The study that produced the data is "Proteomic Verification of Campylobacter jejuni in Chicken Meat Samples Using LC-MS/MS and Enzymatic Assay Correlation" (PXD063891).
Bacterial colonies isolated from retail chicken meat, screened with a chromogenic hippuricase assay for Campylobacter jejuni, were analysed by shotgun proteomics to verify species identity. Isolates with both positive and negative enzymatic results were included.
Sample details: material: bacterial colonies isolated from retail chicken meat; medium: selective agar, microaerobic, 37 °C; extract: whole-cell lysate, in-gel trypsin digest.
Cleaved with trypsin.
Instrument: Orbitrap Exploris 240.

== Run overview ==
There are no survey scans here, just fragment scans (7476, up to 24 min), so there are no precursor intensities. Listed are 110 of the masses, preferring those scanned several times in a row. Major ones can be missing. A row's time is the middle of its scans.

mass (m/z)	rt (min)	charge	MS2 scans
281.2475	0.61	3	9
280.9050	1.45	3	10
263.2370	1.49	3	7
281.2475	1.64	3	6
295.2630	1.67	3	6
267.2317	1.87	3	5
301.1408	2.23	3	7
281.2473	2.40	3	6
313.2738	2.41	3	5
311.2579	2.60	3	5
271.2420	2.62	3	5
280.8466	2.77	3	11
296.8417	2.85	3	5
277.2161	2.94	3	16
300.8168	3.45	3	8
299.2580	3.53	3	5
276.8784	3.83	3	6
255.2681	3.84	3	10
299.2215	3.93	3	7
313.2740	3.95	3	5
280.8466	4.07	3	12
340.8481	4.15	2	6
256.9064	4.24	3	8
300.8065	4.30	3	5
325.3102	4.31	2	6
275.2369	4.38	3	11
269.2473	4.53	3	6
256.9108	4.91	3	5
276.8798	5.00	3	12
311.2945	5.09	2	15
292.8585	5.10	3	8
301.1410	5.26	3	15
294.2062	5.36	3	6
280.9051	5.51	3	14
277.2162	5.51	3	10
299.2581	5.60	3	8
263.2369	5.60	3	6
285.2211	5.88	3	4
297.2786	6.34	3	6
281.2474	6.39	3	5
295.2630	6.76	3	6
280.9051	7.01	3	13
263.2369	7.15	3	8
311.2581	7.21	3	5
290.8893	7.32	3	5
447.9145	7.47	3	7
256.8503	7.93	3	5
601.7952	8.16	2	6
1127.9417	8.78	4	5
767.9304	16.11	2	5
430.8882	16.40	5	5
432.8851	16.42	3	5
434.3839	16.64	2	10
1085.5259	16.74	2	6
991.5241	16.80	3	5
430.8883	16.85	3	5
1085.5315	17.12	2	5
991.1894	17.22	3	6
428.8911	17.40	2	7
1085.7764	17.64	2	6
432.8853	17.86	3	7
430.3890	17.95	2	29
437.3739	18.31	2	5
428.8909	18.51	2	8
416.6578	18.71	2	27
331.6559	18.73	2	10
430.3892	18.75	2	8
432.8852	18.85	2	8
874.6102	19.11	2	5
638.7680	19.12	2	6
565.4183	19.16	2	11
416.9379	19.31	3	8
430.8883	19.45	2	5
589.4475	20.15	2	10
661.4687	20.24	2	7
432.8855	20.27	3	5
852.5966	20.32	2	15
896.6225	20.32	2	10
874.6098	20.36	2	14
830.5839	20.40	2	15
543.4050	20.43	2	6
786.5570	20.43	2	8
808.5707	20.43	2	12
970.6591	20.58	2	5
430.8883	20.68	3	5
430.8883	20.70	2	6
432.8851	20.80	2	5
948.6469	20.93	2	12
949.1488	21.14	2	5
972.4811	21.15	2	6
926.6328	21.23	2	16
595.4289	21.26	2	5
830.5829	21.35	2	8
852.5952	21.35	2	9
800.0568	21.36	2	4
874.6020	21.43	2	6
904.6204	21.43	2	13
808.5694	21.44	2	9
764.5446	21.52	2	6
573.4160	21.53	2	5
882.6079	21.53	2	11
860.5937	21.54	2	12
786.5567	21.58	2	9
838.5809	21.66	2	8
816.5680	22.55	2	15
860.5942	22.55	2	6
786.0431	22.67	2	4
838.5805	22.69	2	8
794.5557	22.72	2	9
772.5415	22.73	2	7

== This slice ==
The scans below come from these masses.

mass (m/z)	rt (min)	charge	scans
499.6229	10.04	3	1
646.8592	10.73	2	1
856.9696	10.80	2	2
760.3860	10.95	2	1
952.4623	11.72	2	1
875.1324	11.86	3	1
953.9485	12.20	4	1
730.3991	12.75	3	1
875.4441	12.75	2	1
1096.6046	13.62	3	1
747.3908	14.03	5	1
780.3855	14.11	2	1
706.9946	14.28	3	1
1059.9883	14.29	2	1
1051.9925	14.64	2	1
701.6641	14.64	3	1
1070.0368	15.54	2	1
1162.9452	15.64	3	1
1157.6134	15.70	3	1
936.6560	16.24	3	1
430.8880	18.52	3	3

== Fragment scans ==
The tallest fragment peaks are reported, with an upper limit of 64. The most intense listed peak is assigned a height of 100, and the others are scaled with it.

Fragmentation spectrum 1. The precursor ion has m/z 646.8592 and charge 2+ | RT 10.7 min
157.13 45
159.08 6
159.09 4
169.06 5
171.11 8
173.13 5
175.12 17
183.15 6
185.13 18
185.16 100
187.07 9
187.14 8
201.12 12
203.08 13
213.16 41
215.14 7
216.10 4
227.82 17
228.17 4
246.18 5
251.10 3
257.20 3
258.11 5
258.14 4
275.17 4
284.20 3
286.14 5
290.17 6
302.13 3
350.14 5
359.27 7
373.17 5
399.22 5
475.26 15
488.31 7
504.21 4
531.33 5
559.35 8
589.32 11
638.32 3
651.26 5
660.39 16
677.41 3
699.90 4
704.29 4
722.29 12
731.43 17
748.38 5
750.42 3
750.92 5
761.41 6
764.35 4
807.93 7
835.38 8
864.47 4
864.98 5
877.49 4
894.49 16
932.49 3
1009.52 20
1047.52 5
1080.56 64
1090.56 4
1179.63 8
Plausible peptides:
- LVADYATAELVK, 0.99
Annotated peaks:
- internal-AD-CO, 159.08
- internal-VA, 171.11
- a2, 185.16
- internal-AD, 187.07
- b2, 213.16
- y2-H2O, 228.17
- y2, 246.18
- b3, 284.20
- internal-VAD, 286.14
- internal-TAE, 302.13
- internal-ADY, 350.14
- y3, 359.27
- internal-ATAE, 373.17
- b4, 399.22
- y4, 488.31
- y5, 559.35
- y6, 660.39
- y7, 731.43
- y8, 894.49
- y9, 1009.52
- y10, 1080.56
- y11, 1179.63

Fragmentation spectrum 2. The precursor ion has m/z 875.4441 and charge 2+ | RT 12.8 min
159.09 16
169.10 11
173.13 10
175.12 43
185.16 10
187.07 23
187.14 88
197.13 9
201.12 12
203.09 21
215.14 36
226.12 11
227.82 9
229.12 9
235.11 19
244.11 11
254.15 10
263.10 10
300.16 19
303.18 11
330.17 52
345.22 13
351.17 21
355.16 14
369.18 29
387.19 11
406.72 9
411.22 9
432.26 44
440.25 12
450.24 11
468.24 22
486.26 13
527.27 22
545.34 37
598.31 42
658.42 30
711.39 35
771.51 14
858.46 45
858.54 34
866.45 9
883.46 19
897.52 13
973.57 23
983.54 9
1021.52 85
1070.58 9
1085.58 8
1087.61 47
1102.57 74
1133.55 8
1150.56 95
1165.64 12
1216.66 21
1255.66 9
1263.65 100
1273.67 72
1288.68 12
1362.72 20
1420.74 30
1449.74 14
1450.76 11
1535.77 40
Plausible peptides:
- GWAFSVPIDESLTTAR, 0.90
Annotated peaks:
- W immonium, 159.09
- y1, 175.12
- b2, 244.11
- b8, 858.46
- y10, 1102.57
- y12, 1288.68

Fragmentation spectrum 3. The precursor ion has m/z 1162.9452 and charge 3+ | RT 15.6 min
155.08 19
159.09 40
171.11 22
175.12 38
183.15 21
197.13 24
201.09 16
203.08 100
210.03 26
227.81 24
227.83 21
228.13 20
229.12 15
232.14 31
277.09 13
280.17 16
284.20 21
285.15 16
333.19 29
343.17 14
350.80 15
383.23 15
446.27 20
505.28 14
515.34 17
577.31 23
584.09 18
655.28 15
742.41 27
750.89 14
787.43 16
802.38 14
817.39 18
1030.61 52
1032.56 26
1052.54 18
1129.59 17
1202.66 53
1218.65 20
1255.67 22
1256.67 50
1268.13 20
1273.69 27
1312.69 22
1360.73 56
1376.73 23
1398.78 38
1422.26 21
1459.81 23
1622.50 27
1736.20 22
Plausible peptides:
- EM[Oxidation]LPVVDKPAIQYVVEEAVSAGLQDVLMITGR, 0.90
Annotated peaks:
- y1, 175.12
- y2, 232.14
- b2, 277.09
- y3, 333.19
- y4, 446.27
- y5, 577.31
- b13^2, 750.89
- y9, 1032.56
- y11, 1202.66
- y12-H2O, 1255.67
- y12-NH3, 1256.67
- y12, 1273.69
- y13, 1360.73
- y14, 1459.81

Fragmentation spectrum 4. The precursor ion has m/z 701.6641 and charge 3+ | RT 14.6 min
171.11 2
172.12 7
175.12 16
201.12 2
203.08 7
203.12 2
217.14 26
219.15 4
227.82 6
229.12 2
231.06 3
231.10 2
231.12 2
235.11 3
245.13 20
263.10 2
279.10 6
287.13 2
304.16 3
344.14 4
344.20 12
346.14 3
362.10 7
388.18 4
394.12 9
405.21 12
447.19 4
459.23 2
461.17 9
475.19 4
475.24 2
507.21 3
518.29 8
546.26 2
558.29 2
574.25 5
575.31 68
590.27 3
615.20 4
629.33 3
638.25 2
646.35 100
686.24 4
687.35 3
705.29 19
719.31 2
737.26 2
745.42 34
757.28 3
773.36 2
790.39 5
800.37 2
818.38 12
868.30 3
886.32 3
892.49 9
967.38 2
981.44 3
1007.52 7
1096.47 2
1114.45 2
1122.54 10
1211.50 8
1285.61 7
Plausible peptides:
- MIVMDDIYDDFVAGLTER, 0.70
- MIVMDDIYDDFVAGITER, 0.30
Mass alone cannot separate the I and L versions.
Annotated peaks, assuming the first:
- internal-VA, 171.11
- y1, 175.12
- internal-DI-CO, 201.12
- internal-VM-CO, 203.12
- a2, 217.14
- internal-DI, 229.12
- internal-DD, 231.06
- internal-TE, 231.10
- internal-VM, 231.12
- internal-DF-CO, 235.11
- b2, 245.13
- internal-DF, 263.10
- internal-YD, 279.10
- y2-NH3, 287.13
- y2, 304.16
- internal-DDI, 344.14
- b3, 344.20
- internal-VMD, 346.14
- internal-MDD, 362.10
- y3-NH3, 388.18
- internal-YDD, 394.12
- y3, 405.21
- internal-IVMD, 459.23
- internal-VMDD, 461.17
- internal-MDDI, 475.19
- b4, 475.24
- internal-DDIY, 507.21
- y4, 518.29
- y5-NH3, 558.29
- y5, 575.31
- b5, 590.27
- y6-NH3, 629.33
- y6, 646.35
- b6, 705.29
- y7, 745.42
- a7, 790.39
- b7-H2O, 800.37
- b7, 818.38
- y8, 892.49
- b8, 981.44
- y9, 1007.52
- b9, 1096.47
- y10, 1122.54
- b10, 1211.50
- y11, 1285.61

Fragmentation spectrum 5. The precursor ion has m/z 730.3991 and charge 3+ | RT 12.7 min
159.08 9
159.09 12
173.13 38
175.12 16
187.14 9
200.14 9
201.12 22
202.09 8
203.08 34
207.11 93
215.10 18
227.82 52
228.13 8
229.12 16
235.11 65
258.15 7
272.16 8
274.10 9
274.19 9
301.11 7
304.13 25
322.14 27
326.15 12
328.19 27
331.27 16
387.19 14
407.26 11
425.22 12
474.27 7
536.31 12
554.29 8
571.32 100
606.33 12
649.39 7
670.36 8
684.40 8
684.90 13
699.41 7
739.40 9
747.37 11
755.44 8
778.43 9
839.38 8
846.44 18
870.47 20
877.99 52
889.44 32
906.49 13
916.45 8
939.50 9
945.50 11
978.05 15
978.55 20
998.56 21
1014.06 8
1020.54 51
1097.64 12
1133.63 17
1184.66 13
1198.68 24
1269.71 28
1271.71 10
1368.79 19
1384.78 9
Plausible peptides:
- YASIGDTIVATVKDAIPGGNVK, 0.99
Annotated peaks:
- internal-AS, 159.08
- internal-SI-CO, 173.13
- internal-SI, 201.12
- a2, 207.11
- b2, 235.11
- internal-SIG, 258.15
- internal-ASI, 272.16
- internal-GDT, 274.10
- b3-H2O, 304.13
- b3, 322.14
- internal-PGGN, 326.15
- internal-IGDT, 387.19
- internal-PGGNV, 425.22
- y5, 474.27
- y6-NH3, 554.29
- y6, 571.32
- y7, 684.40
- y14^2, 684.90
- y8, 755.44
- y9, 870.47
- y18^2, 877.99
- y20^2, 978.05
- y20^2 iso1, 978.55
- y10, 998.56
- y11, 1097.64
- y12, 1198.68
- y13, 1269.71
- y14, 1368.79

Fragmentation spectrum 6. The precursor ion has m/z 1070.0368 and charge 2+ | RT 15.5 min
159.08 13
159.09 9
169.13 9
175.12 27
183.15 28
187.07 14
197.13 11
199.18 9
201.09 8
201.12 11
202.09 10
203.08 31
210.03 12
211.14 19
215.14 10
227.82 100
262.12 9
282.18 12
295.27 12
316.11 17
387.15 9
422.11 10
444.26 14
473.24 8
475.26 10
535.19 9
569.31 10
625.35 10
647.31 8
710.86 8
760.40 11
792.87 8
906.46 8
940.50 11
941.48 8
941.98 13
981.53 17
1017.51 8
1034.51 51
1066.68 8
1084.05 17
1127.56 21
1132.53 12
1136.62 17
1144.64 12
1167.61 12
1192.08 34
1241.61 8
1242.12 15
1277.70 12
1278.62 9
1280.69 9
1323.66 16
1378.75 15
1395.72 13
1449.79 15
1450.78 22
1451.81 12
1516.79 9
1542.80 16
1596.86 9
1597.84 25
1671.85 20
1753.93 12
Plausible peptides:
- DAEAPIFDIADFGVVGDLFK, 0.90
Annotated peaks:
- a2, 159.08
- b2, 187.07
- b3, 316.11
- b4, 387.15
- y9, 981.53
- y11, 1167.61
- y12, 1280.69
- y13, 1395.72
- y14, 1542.80

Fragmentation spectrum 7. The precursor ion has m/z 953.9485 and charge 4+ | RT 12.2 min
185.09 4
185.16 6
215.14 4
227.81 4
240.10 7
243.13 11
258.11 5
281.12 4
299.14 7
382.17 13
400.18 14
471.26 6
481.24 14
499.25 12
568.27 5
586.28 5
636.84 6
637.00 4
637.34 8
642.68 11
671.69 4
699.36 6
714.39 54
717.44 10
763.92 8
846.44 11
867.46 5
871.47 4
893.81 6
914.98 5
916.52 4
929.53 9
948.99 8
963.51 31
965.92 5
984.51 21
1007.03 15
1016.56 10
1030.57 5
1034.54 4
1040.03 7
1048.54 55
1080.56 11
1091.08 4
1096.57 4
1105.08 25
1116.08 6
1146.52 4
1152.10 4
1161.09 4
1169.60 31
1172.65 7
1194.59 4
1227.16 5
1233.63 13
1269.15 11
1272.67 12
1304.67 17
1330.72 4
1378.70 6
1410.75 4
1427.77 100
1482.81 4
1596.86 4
Plausible peptides: unassigned

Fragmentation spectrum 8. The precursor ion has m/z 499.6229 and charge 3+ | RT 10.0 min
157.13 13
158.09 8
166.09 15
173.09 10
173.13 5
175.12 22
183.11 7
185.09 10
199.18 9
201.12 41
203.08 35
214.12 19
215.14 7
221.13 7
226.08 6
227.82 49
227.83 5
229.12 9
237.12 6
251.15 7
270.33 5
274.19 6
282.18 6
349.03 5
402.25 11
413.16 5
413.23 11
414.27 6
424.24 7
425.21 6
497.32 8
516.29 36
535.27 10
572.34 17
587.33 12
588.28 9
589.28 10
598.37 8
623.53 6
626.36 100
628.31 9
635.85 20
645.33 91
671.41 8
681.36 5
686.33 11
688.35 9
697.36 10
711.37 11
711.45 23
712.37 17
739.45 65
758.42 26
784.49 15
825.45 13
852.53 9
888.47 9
Plausible peptides:
- IRAVGELIENQVR, 0.99
Annotated peaks:
- y1-NH3, 158.09
- y1, 175.12
- y2, 274.19
- y3, 402.25
- b5, 497.32
- y4, 516.29
- a6, 598.37
- b6, 626.36
- y5-NH3, 628.31
- y5, 645.33
- a7, 711.45
- b7, 739.45
- y6, 758.42
- b8, 852.53

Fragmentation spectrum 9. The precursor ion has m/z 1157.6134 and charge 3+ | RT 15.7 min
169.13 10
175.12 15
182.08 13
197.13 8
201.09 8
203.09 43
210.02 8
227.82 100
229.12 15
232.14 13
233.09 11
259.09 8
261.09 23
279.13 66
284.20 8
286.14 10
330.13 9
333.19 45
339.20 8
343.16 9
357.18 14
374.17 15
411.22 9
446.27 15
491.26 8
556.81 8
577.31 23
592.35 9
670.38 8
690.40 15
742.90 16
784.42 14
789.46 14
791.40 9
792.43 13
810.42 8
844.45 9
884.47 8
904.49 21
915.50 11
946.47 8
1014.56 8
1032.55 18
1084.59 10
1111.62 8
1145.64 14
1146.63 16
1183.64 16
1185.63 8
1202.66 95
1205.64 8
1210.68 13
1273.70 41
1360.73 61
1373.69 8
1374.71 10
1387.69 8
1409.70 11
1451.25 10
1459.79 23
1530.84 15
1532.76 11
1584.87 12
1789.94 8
Relative to scan 3, the neutral mass is about 16.00 Da lighter. The peaks in common include scan 3's y3, y4, y5, y9, y11, y12, y13 and y14. Moved by the same mass, divided by the ion's charge: that scan's b2 to 261.09, b13^2 to 742.90.
Plausible peptides:
- EMLPVVDKPAIQYVVEEAVSAGLQDVLMITGR, 0.99
Annotated peaks:
- internal-PV-CO, 169.13
- y1, 175.12
- internal-PV, 197.13
- internal-EA, 201.09
- internal-VE, 229.12
- y2, 232.14
- a2, 233.09
- internal-EE, 259.09
- b2, 261.09
- internal-EEA, 330.13
- y3, 333.19
- internal-QDV, 343.16
- internal-LQD, 357.18
- b3, 374.17
- internal-PVVD, 411.22
- y4, 446.27
- y5, 577.31
- y6, 690.40
- b13^2, 742.90
- y7, 789.46
- b14^2, 792.43
- y8, 904.49
- y9, 1032.55
- y10, 1145.64
- y11-NH3, 1185.63
- y11, 1202.66
- y12, 1273.70
- y13, 1360.73
- y14, 1459.79
- y15, 1530.84

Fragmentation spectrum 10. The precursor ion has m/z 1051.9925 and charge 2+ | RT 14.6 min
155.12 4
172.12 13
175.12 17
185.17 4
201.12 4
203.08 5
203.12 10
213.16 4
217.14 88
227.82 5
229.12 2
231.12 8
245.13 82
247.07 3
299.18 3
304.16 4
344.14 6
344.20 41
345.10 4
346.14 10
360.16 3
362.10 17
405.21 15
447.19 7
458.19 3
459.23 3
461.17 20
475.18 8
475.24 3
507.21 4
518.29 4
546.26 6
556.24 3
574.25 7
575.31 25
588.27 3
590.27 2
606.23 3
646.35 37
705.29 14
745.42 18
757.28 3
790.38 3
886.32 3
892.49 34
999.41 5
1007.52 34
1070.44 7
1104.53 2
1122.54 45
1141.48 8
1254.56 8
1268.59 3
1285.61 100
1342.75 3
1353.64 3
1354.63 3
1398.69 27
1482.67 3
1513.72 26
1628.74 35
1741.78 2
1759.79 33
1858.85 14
Plausible peptides:
- MIVMDDIYDDFVAGLTER, 0.70
- MIVMDDIYDDFVAGITER, 0.30
Mass alone cannot separate the I and L versions.
Annotated peaks, assuming the first:
- y1, 175.12
- internal-IV-CO, 185.17
- internal-DI-CO, 201.12
- internal-VM-CO, 203.12
- internal-IV, 213.16
- a2, 217.14
- internal-DI, 229.12
- internal-VM, 231.12
- b2, 245.13
- internal-MD, 247.07
- y2, 304.16
- internal-DDI, 344.14
- b3, 344.20
- internal-VMD, 346.14
- internal-MDD, 362.10
- y3, 405.21
- internal-IVMD, 459.23
- internal-VMDD, 461.17
- internal-MDDI, 475.18
- b4, 475.24
- internal-DDIY, 507.21
- y4, 518.29
- y5, 575.31
- b5, 590.27
- y6, 646.35
- b6, 705.29
- y7, 745.42
- y8, 892.49
- y9, 1007.52
- y10-H2O, 1104.53
- y10, 1122.54
- y11, 1285.61
- y12, 1398.69
- y13, 1513.72
- y14, 1628.74
- y15-H2O, 1741.78
- y15, 1759.79
- y16, 1858.85

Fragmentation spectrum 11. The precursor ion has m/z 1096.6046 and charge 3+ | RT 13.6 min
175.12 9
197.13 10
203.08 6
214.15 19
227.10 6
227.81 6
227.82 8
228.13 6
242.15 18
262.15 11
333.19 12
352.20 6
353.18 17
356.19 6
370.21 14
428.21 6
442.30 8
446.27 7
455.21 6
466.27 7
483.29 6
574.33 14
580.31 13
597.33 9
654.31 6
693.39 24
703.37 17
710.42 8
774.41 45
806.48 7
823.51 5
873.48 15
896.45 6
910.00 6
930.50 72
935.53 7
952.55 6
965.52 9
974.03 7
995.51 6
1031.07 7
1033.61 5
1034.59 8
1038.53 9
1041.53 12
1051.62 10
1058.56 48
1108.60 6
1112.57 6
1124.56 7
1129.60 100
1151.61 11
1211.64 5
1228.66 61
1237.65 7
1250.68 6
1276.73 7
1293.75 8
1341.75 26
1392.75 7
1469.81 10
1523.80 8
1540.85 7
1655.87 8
Plausible peptides:
- QIQLNILEVKNPEIDAQLVAQGVAEQLASR, 0.99
Annotated peaks:
- y1, 175.12
- a2, 214.15
- internal-PE, 227.10
- internal-LN, 228.13
- b2, 242.15
- y2, 262.15
- y3, 333.19
- b3-H2O, 352.20
- b3-NH3, 353.18
- internal-QLN, 356.19
- b3, 370.21
- internal-IDAQ, 428.21
- y4, 446.27
- internal-PEID, 455.21
- b4-NH3, 466.27
- b4, 483.29
- y5, 574.33
- b5-NH3, 580.31
- b5, 597.33
- internal-PEIDAQ, 654.31
- b6-NH3, 693.39
- y6, 703.37
- b6, 710.42
- y7, 774.41
- b7-NH3, 806.48
- b7, 823.51
- y8, 873.48
- b16^2, 910.00
- y9, 930.50
- b8-NH3, 935.53
- b8, 952.55
- b17-NH3^2, 965.52
- b17^2, 974.03
- b9-H2O, 1033.61
- b9-NH3, 1034.59
- y10-NH3, 1041.53
- b9, 1051.62
- y10, 1058.56
- y11-NH3, 1112.57
- y11, 1129.60
- y12-NH3, 1211.64
- y12, 1228.66
- b11-NH3, 1276.73
- b11, 1293.75
- y13, 1341.75
- y14, 1469.81
- y15, 1540.85
- y16, 1655.87

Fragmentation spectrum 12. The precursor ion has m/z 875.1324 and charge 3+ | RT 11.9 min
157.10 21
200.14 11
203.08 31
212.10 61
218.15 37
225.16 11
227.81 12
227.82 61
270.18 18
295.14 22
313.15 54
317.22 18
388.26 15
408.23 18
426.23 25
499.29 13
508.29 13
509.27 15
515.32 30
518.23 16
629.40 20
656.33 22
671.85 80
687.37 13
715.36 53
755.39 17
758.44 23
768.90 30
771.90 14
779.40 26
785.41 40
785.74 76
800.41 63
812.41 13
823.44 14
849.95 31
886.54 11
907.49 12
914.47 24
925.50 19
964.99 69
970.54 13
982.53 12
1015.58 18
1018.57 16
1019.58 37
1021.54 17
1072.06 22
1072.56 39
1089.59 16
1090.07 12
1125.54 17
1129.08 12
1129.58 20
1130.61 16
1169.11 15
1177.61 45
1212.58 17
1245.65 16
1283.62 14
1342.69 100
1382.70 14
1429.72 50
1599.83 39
Plausible peptides:
- VGLPNTLTEVGLSPDDEKELQAVAK, 0.99
Annotated peaks:
- b2, 157.10
- y2-H2O, 200.14
- internal-PN, 212.10
- y2, 218.15
- b3, 270.18
- internal-PNT-H2O, 295.14
- internal-PNT, 313.15
- y3, 317.22
- y4, 388.26
- internal-LPNT, 426.23
- y5-NH3, 499.29
- y9^2, 508.29
- y6, 629.40
- internal-PNTLTE, 656.33
- y12^2, 671.85
- y13^2, 715.36
- y7, 758.44
- y14^2, 771.90
- y22^3, 785.41
- y22^3 iso1, 785.74
- y15^2, 800.41
- y16^2, 849.95
- y8, 886.54
- b9-H2O, 907.49
- y17^2, 914.47
- b9, 925.50
- y18^2, 964.99
- y9, 1015.58
- y19^2, 1021.54
- y20^2, 1072.06
- y20^2 iso1, 1072.56
- y21^2, 1129.08
- y21^2 iso1, 1129.58
- y10, 1130.61
- y22-NH3^2, 1169.11
- y22^2, 1177.61
- y12, 1342.69
- y13, 1429.72
- y15, 1599.83

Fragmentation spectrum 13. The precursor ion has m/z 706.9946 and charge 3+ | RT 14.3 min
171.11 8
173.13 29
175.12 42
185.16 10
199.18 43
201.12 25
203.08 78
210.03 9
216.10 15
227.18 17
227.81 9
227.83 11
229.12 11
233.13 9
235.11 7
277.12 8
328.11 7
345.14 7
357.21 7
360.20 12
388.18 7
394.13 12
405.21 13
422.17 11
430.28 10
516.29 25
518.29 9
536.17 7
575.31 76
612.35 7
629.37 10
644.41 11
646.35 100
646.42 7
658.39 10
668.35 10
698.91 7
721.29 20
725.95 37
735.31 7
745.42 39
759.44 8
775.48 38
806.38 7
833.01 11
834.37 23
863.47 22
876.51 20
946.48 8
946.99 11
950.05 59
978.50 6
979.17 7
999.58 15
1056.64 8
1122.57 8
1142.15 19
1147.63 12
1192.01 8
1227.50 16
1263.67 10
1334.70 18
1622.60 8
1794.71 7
Plausible peptides:
- M[Oxidation]IVMDDIYDDFVAGLTER, 0.70
- M[Oxidation]IVMDDIYDDFVAGITER, 0.30
Mass alone cannot separate the I and L versions.
Annotated peaks, assuming the first:
- y1, 175.12
- a2, 233.13
- b3, 360.20
- y3-NH3, 388.18
- internal-YDD, 394.13
- y3, 405.21
- y4, 518.29
- y5, 575.31
- y6, 646.35
- b6, 721.29
- y7, 745.42
- a7, 806.38
- b7, 834.37
- b10, 1227.50
Probable co-eluting peptide: LIVEESIAEEFVDKLVER (3+), giving b2 227.18, y5 644.41, y6 759.44, y10 1263.67, y11 1334.70

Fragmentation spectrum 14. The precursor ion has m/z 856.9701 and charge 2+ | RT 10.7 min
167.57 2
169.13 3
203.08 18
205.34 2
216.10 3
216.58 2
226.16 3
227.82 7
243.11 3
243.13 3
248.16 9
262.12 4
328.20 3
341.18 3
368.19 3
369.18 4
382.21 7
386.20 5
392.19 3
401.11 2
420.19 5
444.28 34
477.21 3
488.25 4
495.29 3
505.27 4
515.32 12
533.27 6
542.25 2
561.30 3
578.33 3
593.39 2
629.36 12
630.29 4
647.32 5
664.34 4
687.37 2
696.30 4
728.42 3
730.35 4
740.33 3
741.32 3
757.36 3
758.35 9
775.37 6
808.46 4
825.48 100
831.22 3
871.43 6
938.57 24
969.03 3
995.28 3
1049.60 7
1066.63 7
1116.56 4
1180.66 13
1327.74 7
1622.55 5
Plausible peptides:
- IGTNFNQLPVNAPVTK, 0.99
Annotated peaks:
- internal-TN, 216.10
- internal-NQ, 243.11
- y2, 248.16
- internal-NF, 262.12
- b4-H2O, 368.19
- b4-NH3, 369.18
- internal-PVNA, 382.21
- b4, 386.20
- internal-GTNF, 420.19
- y4, 444.28
- internal-TNFN, 477.21
- a5, 505.27
- y5, 515.32
- b5, 533.27
- internal-PVNAPV, 578.33
- y6, 629.36
- b6-NH3, 630.29
- b6, 647.32
- b7-H2O, 757.36
- b7-NH3, 758.35
- b7, 775.37
- y8-NH3, 808.46
- y8, 825.48
- b8-NH3, 871.43
- y9, 938.57
- y10-NH3, 1049.60
- y10, 1066.63
- y11, 1180.66
- y12, 1327.74

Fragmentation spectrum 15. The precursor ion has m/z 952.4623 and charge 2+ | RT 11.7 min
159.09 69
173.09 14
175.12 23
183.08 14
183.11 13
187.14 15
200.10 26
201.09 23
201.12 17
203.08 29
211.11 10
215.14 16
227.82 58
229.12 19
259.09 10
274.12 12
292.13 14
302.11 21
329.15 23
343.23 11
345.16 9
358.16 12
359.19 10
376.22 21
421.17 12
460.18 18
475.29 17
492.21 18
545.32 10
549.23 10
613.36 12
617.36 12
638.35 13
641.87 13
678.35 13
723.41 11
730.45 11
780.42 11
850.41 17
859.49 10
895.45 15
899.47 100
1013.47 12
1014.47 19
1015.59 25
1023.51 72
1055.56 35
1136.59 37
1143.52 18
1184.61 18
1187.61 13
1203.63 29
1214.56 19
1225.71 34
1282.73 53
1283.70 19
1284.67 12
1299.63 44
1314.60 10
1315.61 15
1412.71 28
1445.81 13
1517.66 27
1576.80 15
Plausible peptides:
- AQEYIDEGVPQELAWR, 0.99
Annotated peaks:
- W immonium, 159.09
- y1, 175.12
- b2-NH3, 183.08
- b2, 200.10
- b3, 329.15
- internal-IDE, 358.16
- internal-QEY, 421.17
- b4, 492.21
- y4, 545.32
- y7, 899.47
- y9, 1055.56
- y10, 1184.61
- y11, 1299.63
- y12, 1412.71
Probable co-eluting peptide: WSISDTAEYGDYVSGPR (2+), giving b2 274.12, y6 678.35, y8 850.41, y9 1013.47, y12 1314.60

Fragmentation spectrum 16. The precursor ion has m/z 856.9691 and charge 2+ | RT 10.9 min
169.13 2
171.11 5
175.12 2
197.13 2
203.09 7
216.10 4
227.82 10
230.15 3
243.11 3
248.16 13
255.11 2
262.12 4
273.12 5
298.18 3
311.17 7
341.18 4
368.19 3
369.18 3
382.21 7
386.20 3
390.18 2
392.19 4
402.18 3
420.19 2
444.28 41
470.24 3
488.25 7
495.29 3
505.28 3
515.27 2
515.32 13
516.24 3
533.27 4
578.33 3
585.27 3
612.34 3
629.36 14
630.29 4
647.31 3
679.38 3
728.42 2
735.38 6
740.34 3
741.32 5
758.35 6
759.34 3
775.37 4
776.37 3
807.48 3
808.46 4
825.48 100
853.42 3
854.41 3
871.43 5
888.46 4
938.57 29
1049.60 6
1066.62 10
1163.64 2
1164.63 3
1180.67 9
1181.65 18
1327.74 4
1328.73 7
Same precursor as scan 14 and at about the same time. Shared peaks include scan 14's y4, y5, y6, y8, y9, y10, y11 and y12.
Plausible peptides:
- IGTNFNQLPVNAPVTK, 0.99
Annotated peaks:
- internal-PV-CO, 169.13
- b2, 171.11
- internal-PV, 197.13
- internal-TN, 216.10
- y2-H2O, 230.15
- internal-NQ, 243.11
- y2, 248.16
- internal-GTN-H2O, 255.11
- internal-NF, 262.12
- internal-GTN, 273.12
- internal-PVT, 298.18
- internal-PVN, 311.17
- b4-H2O, 368.19
- b4-NH3, 369.18
- internal-PVNA, 382.21
- b4, 386.20
- internal-FNQ, 390.18
- internal-GTNF, 420.19
- y4, 444.28
- a5, 505.28
- y5, 515.32
- b5-NH3, 516.24
- b5, 533.27
- internal-PVNAPV, 578.33
- y6-NH3, 612.34
- y6, 629.36
- b6-NH3, 630.29
- b6, 647.31
- y7, 728.42
- b7-NH3, 758.35
- b7, 775.37
- y8-H2O, 807.48
- y8-NH3, 808.46
- y8, 825.48
- b8-NH3, 871.43
- b8, 888.46
- y9, 938.57
- y10-NH3, 1049.60
- y10, 1066.62
- y11-NH3, 1163.64
- y11, 1180.67
- y12, 1327.74

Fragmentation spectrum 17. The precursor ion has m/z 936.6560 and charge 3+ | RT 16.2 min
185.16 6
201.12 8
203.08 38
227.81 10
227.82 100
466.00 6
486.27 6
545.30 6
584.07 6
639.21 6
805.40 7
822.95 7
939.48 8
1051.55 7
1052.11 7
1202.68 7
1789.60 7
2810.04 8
Plausible peptides: unidentified

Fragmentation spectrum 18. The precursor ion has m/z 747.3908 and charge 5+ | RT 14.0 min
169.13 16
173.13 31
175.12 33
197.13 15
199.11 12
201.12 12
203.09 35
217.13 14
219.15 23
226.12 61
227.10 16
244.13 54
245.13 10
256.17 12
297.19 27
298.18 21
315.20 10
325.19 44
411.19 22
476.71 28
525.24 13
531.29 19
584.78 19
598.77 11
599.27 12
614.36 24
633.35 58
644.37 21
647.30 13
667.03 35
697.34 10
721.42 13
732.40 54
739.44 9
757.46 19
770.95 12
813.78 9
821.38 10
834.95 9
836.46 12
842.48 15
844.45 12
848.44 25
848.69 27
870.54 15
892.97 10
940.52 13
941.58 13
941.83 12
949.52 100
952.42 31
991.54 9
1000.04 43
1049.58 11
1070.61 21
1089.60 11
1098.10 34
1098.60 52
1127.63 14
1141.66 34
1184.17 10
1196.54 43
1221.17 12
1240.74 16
Plausible peptides:
- AATVPEETIHNMPFPVTPEMVVDALRAVEAVSRR, 0.90
Annotated peaks:
- internal-VP-CO, 169.13
- internal-TV-CO, 173.13
- y1, 175.12
- internal-VP, 197.13
- internal-TP, 199.11
- internal-TV, 201.12
- internal-PF-CO, 217.13
- b3-H2O, 226.12
- internal-PE, 227.10
- b3, 244.13
- internal-PF, 245.13
- internal-TVP, 298.18
- b4-H2O, 325.19
- y11^2, 614.36
- y17^3, 633.35
- y18^3, 667.03
- y13^2, 721.42
- y20^3, 732.40
- y14^2, 770.95
- y22^3, 813.78
- y15^2, 836.46
- y17-H2O^2, 940.52
- y17^2, 949.52
- y18-NH3^2, 991.54
- y18^2, 1000.04
- y19^2, 1049.58
- y20-NH3^2, 1089.60
- y20^2, 1098.10
- y20^2 iso1, 1098.60

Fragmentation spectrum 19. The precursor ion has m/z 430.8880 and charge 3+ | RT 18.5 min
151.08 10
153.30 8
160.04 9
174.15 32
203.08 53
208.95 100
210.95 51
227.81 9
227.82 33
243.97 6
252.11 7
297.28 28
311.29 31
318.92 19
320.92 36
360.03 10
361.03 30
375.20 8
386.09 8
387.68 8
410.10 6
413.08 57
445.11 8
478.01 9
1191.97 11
Plausible peptides: no confident match

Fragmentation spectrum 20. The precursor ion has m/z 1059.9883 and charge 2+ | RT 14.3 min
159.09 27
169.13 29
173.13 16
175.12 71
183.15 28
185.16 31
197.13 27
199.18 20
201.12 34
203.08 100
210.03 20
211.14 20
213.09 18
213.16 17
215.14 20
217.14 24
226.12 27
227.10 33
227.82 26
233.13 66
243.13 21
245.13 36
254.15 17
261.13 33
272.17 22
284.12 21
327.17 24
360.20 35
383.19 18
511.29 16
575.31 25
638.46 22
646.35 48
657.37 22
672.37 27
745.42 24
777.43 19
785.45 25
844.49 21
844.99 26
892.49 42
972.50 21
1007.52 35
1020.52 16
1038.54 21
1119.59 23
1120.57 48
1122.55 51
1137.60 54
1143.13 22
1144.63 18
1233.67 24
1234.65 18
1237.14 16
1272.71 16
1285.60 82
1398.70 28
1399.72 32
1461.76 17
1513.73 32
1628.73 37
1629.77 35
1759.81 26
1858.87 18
Plausible peptides:
- M[Oxidation]IVMDDIYDDFVAGLTER, 0.70
- M[Oxidation]IVMDDIYDDFVAGITER, 0.30
Mass alone cannot separate the I and L versions.
Annotated peaks, assuming the first:
- y1, 175.12
- b2-CH4SO, 197.13
- a2, 233.13
- b2, 261.13
- b3, 360.20
- y5, 575.31
- y6, 646.35
- y7, 745.42
- y8, 892.49
- y9, 1007.52
- y10, 1122.55
- y11, 1285.60
- y12, 1398.70
- y12 iso1, 1399.72
- y13, 1513.73
- y14, 1628.73
- y15, 1759.81
- y16, 1858.87

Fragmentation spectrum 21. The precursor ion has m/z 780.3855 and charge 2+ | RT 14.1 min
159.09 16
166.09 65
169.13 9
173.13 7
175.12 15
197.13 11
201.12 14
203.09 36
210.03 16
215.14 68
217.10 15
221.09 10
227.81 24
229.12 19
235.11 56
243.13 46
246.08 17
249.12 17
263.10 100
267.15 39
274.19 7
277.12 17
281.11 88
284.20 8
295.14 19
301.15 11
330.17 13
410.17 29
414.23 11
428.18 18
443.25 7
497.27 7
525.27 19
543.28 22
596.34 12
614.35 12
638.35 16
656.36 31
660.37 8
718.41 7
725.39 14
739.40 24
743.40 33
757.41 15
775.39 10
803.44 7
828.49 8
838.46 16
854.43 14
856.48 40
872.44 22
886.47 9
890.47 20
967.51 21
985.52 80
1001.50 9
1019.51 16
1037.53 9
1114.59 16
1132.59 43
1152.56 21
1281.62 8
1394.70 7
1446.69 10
Plausible peptides:
- IEGDKLTVEFFDF, 0.99
Annotated peaks:
- y1, 166.09
- internal-TV-CO, 173.13
- internal-TV, 201.12
- a2, 215.14
- internal-VE, 229.12
- b2, 243.13
- internal-EF-CO, 249.12
- y2-H2O, 263.10
- internal-FF-CO, 267.15
- internal-EF, 277.12
- y2, 281.11
- internal-FF, 295.14
- internal-GDK, 301.15
- internal-TVE, 330.17
- y3-H2O, 410.17
- internal-GDKL, 414.23
- y3, 428.18
- internal-LTVE, 443.25
- b5-H2O, 525.27
- b5, 543.28
- b6-H2O, 638.35
- b6, 656.36
- b7-H2O, 739.40
- b7, 757.41
- a8, 828.49
- b8-H2O, 838.46
- b8, 856.48
- b9-H2O, 967.51
- b9, 985.52
- b10-H2O, 1114.59
- b10, 1132.59
- b12, 1394.70
- y12, 1446.69

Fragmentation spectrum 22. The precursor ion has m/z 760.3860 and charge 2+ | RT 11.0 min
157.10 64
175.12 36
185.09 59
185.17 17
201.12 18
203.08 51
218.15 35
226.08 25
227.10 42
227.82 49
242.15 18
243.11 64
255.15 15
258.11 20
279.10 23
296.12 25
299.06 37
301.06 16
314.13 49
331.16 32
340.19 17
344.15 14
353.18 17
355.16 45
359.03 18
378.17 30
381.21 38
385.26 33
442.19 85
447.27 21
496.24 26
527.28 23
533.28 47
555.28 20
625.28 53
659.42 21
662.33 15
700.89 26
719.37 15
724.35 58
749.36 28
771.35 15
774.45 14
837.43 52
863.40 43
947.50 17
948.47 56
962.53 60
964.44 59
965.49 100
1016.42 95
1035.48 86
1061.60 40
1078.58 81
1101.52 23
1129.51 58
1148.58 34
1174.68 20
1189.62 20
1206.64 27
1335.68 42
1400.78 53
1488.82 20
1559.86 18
Plausible peptides:
- SPEQIQLVEDYAK, 0.99
Annotated peaks:
- a2, 157.10
- b2, 185.09
- y2-NH3, 201.12
- y2, 218.15
- b3-H2O, 296.12
- b3, 314.13
- internal-VED, 344.15
- internal-PEQ, 355.16
- y3, 381.21
- b4, 442.19
- y4, 496.24
- a5, 527.28
- b5, 555.28
- y5, 625.28
- y6, 724.35
- y7, 837.43
- y8-NH3, 948.47
- y8, 965.49
- y9, 1078.58
- y10-NH3, 1189.62
- y10, 1206.64
- y11, 1335.68

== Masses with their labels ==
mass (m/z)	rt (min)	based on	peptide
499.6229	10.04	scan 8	IRAVGELIENQVR
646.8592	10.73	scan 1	LVADYATAELVK
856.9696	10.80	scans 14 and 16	IGTNFNQLPVNAPVTK
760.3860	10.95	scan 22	SPEQIQLVEDYAK
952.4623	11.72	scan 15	AQEYIDEGVPQELAWR
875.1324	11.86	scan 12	VGLPNTLTEVGLSPDDEKELQAVAK
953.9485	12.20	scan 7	unlabelled
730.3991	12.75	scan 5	YASIGDTIVATVKDAIPGGNVK
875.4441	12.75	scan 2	GWAFSVPIDESLTTAR
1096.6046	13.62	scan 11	QIQLNILEVKNPEIDAQLVAQGVAEQLASR
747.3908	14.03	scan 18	AATVPEETIHNMPFPVTPEMVVDALRAVEAVSRR
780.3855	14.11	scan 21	IEGDKLTVEFFDF
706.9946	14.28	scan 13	M[Oxidation]IVMDDIYDDFVAGLTER (I or L uncertain)
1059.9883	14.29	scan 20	M[Oxidation]IVMDDIYDDFVAGLTER (I or L uncertain)
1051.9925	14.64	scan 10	MIVMDDIYDDFVAGLTER (I or L uncertain)
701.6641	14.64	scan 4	MIVMDDIYDDFVAGLTER (I or L uncertain)
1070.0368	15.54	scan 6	DAEAPIFDIADFGVVGDLFK
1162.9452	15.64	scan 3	EM[Oxidation]LPVVDKPAIQYVVEEAVSAGLQDVLMITGR
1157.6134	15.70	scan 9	EMLPVVDKPAIQYVVEEAVSAGLQDVLMITGR
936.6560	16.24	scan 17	unlabelled
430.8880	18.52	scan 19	unlabelled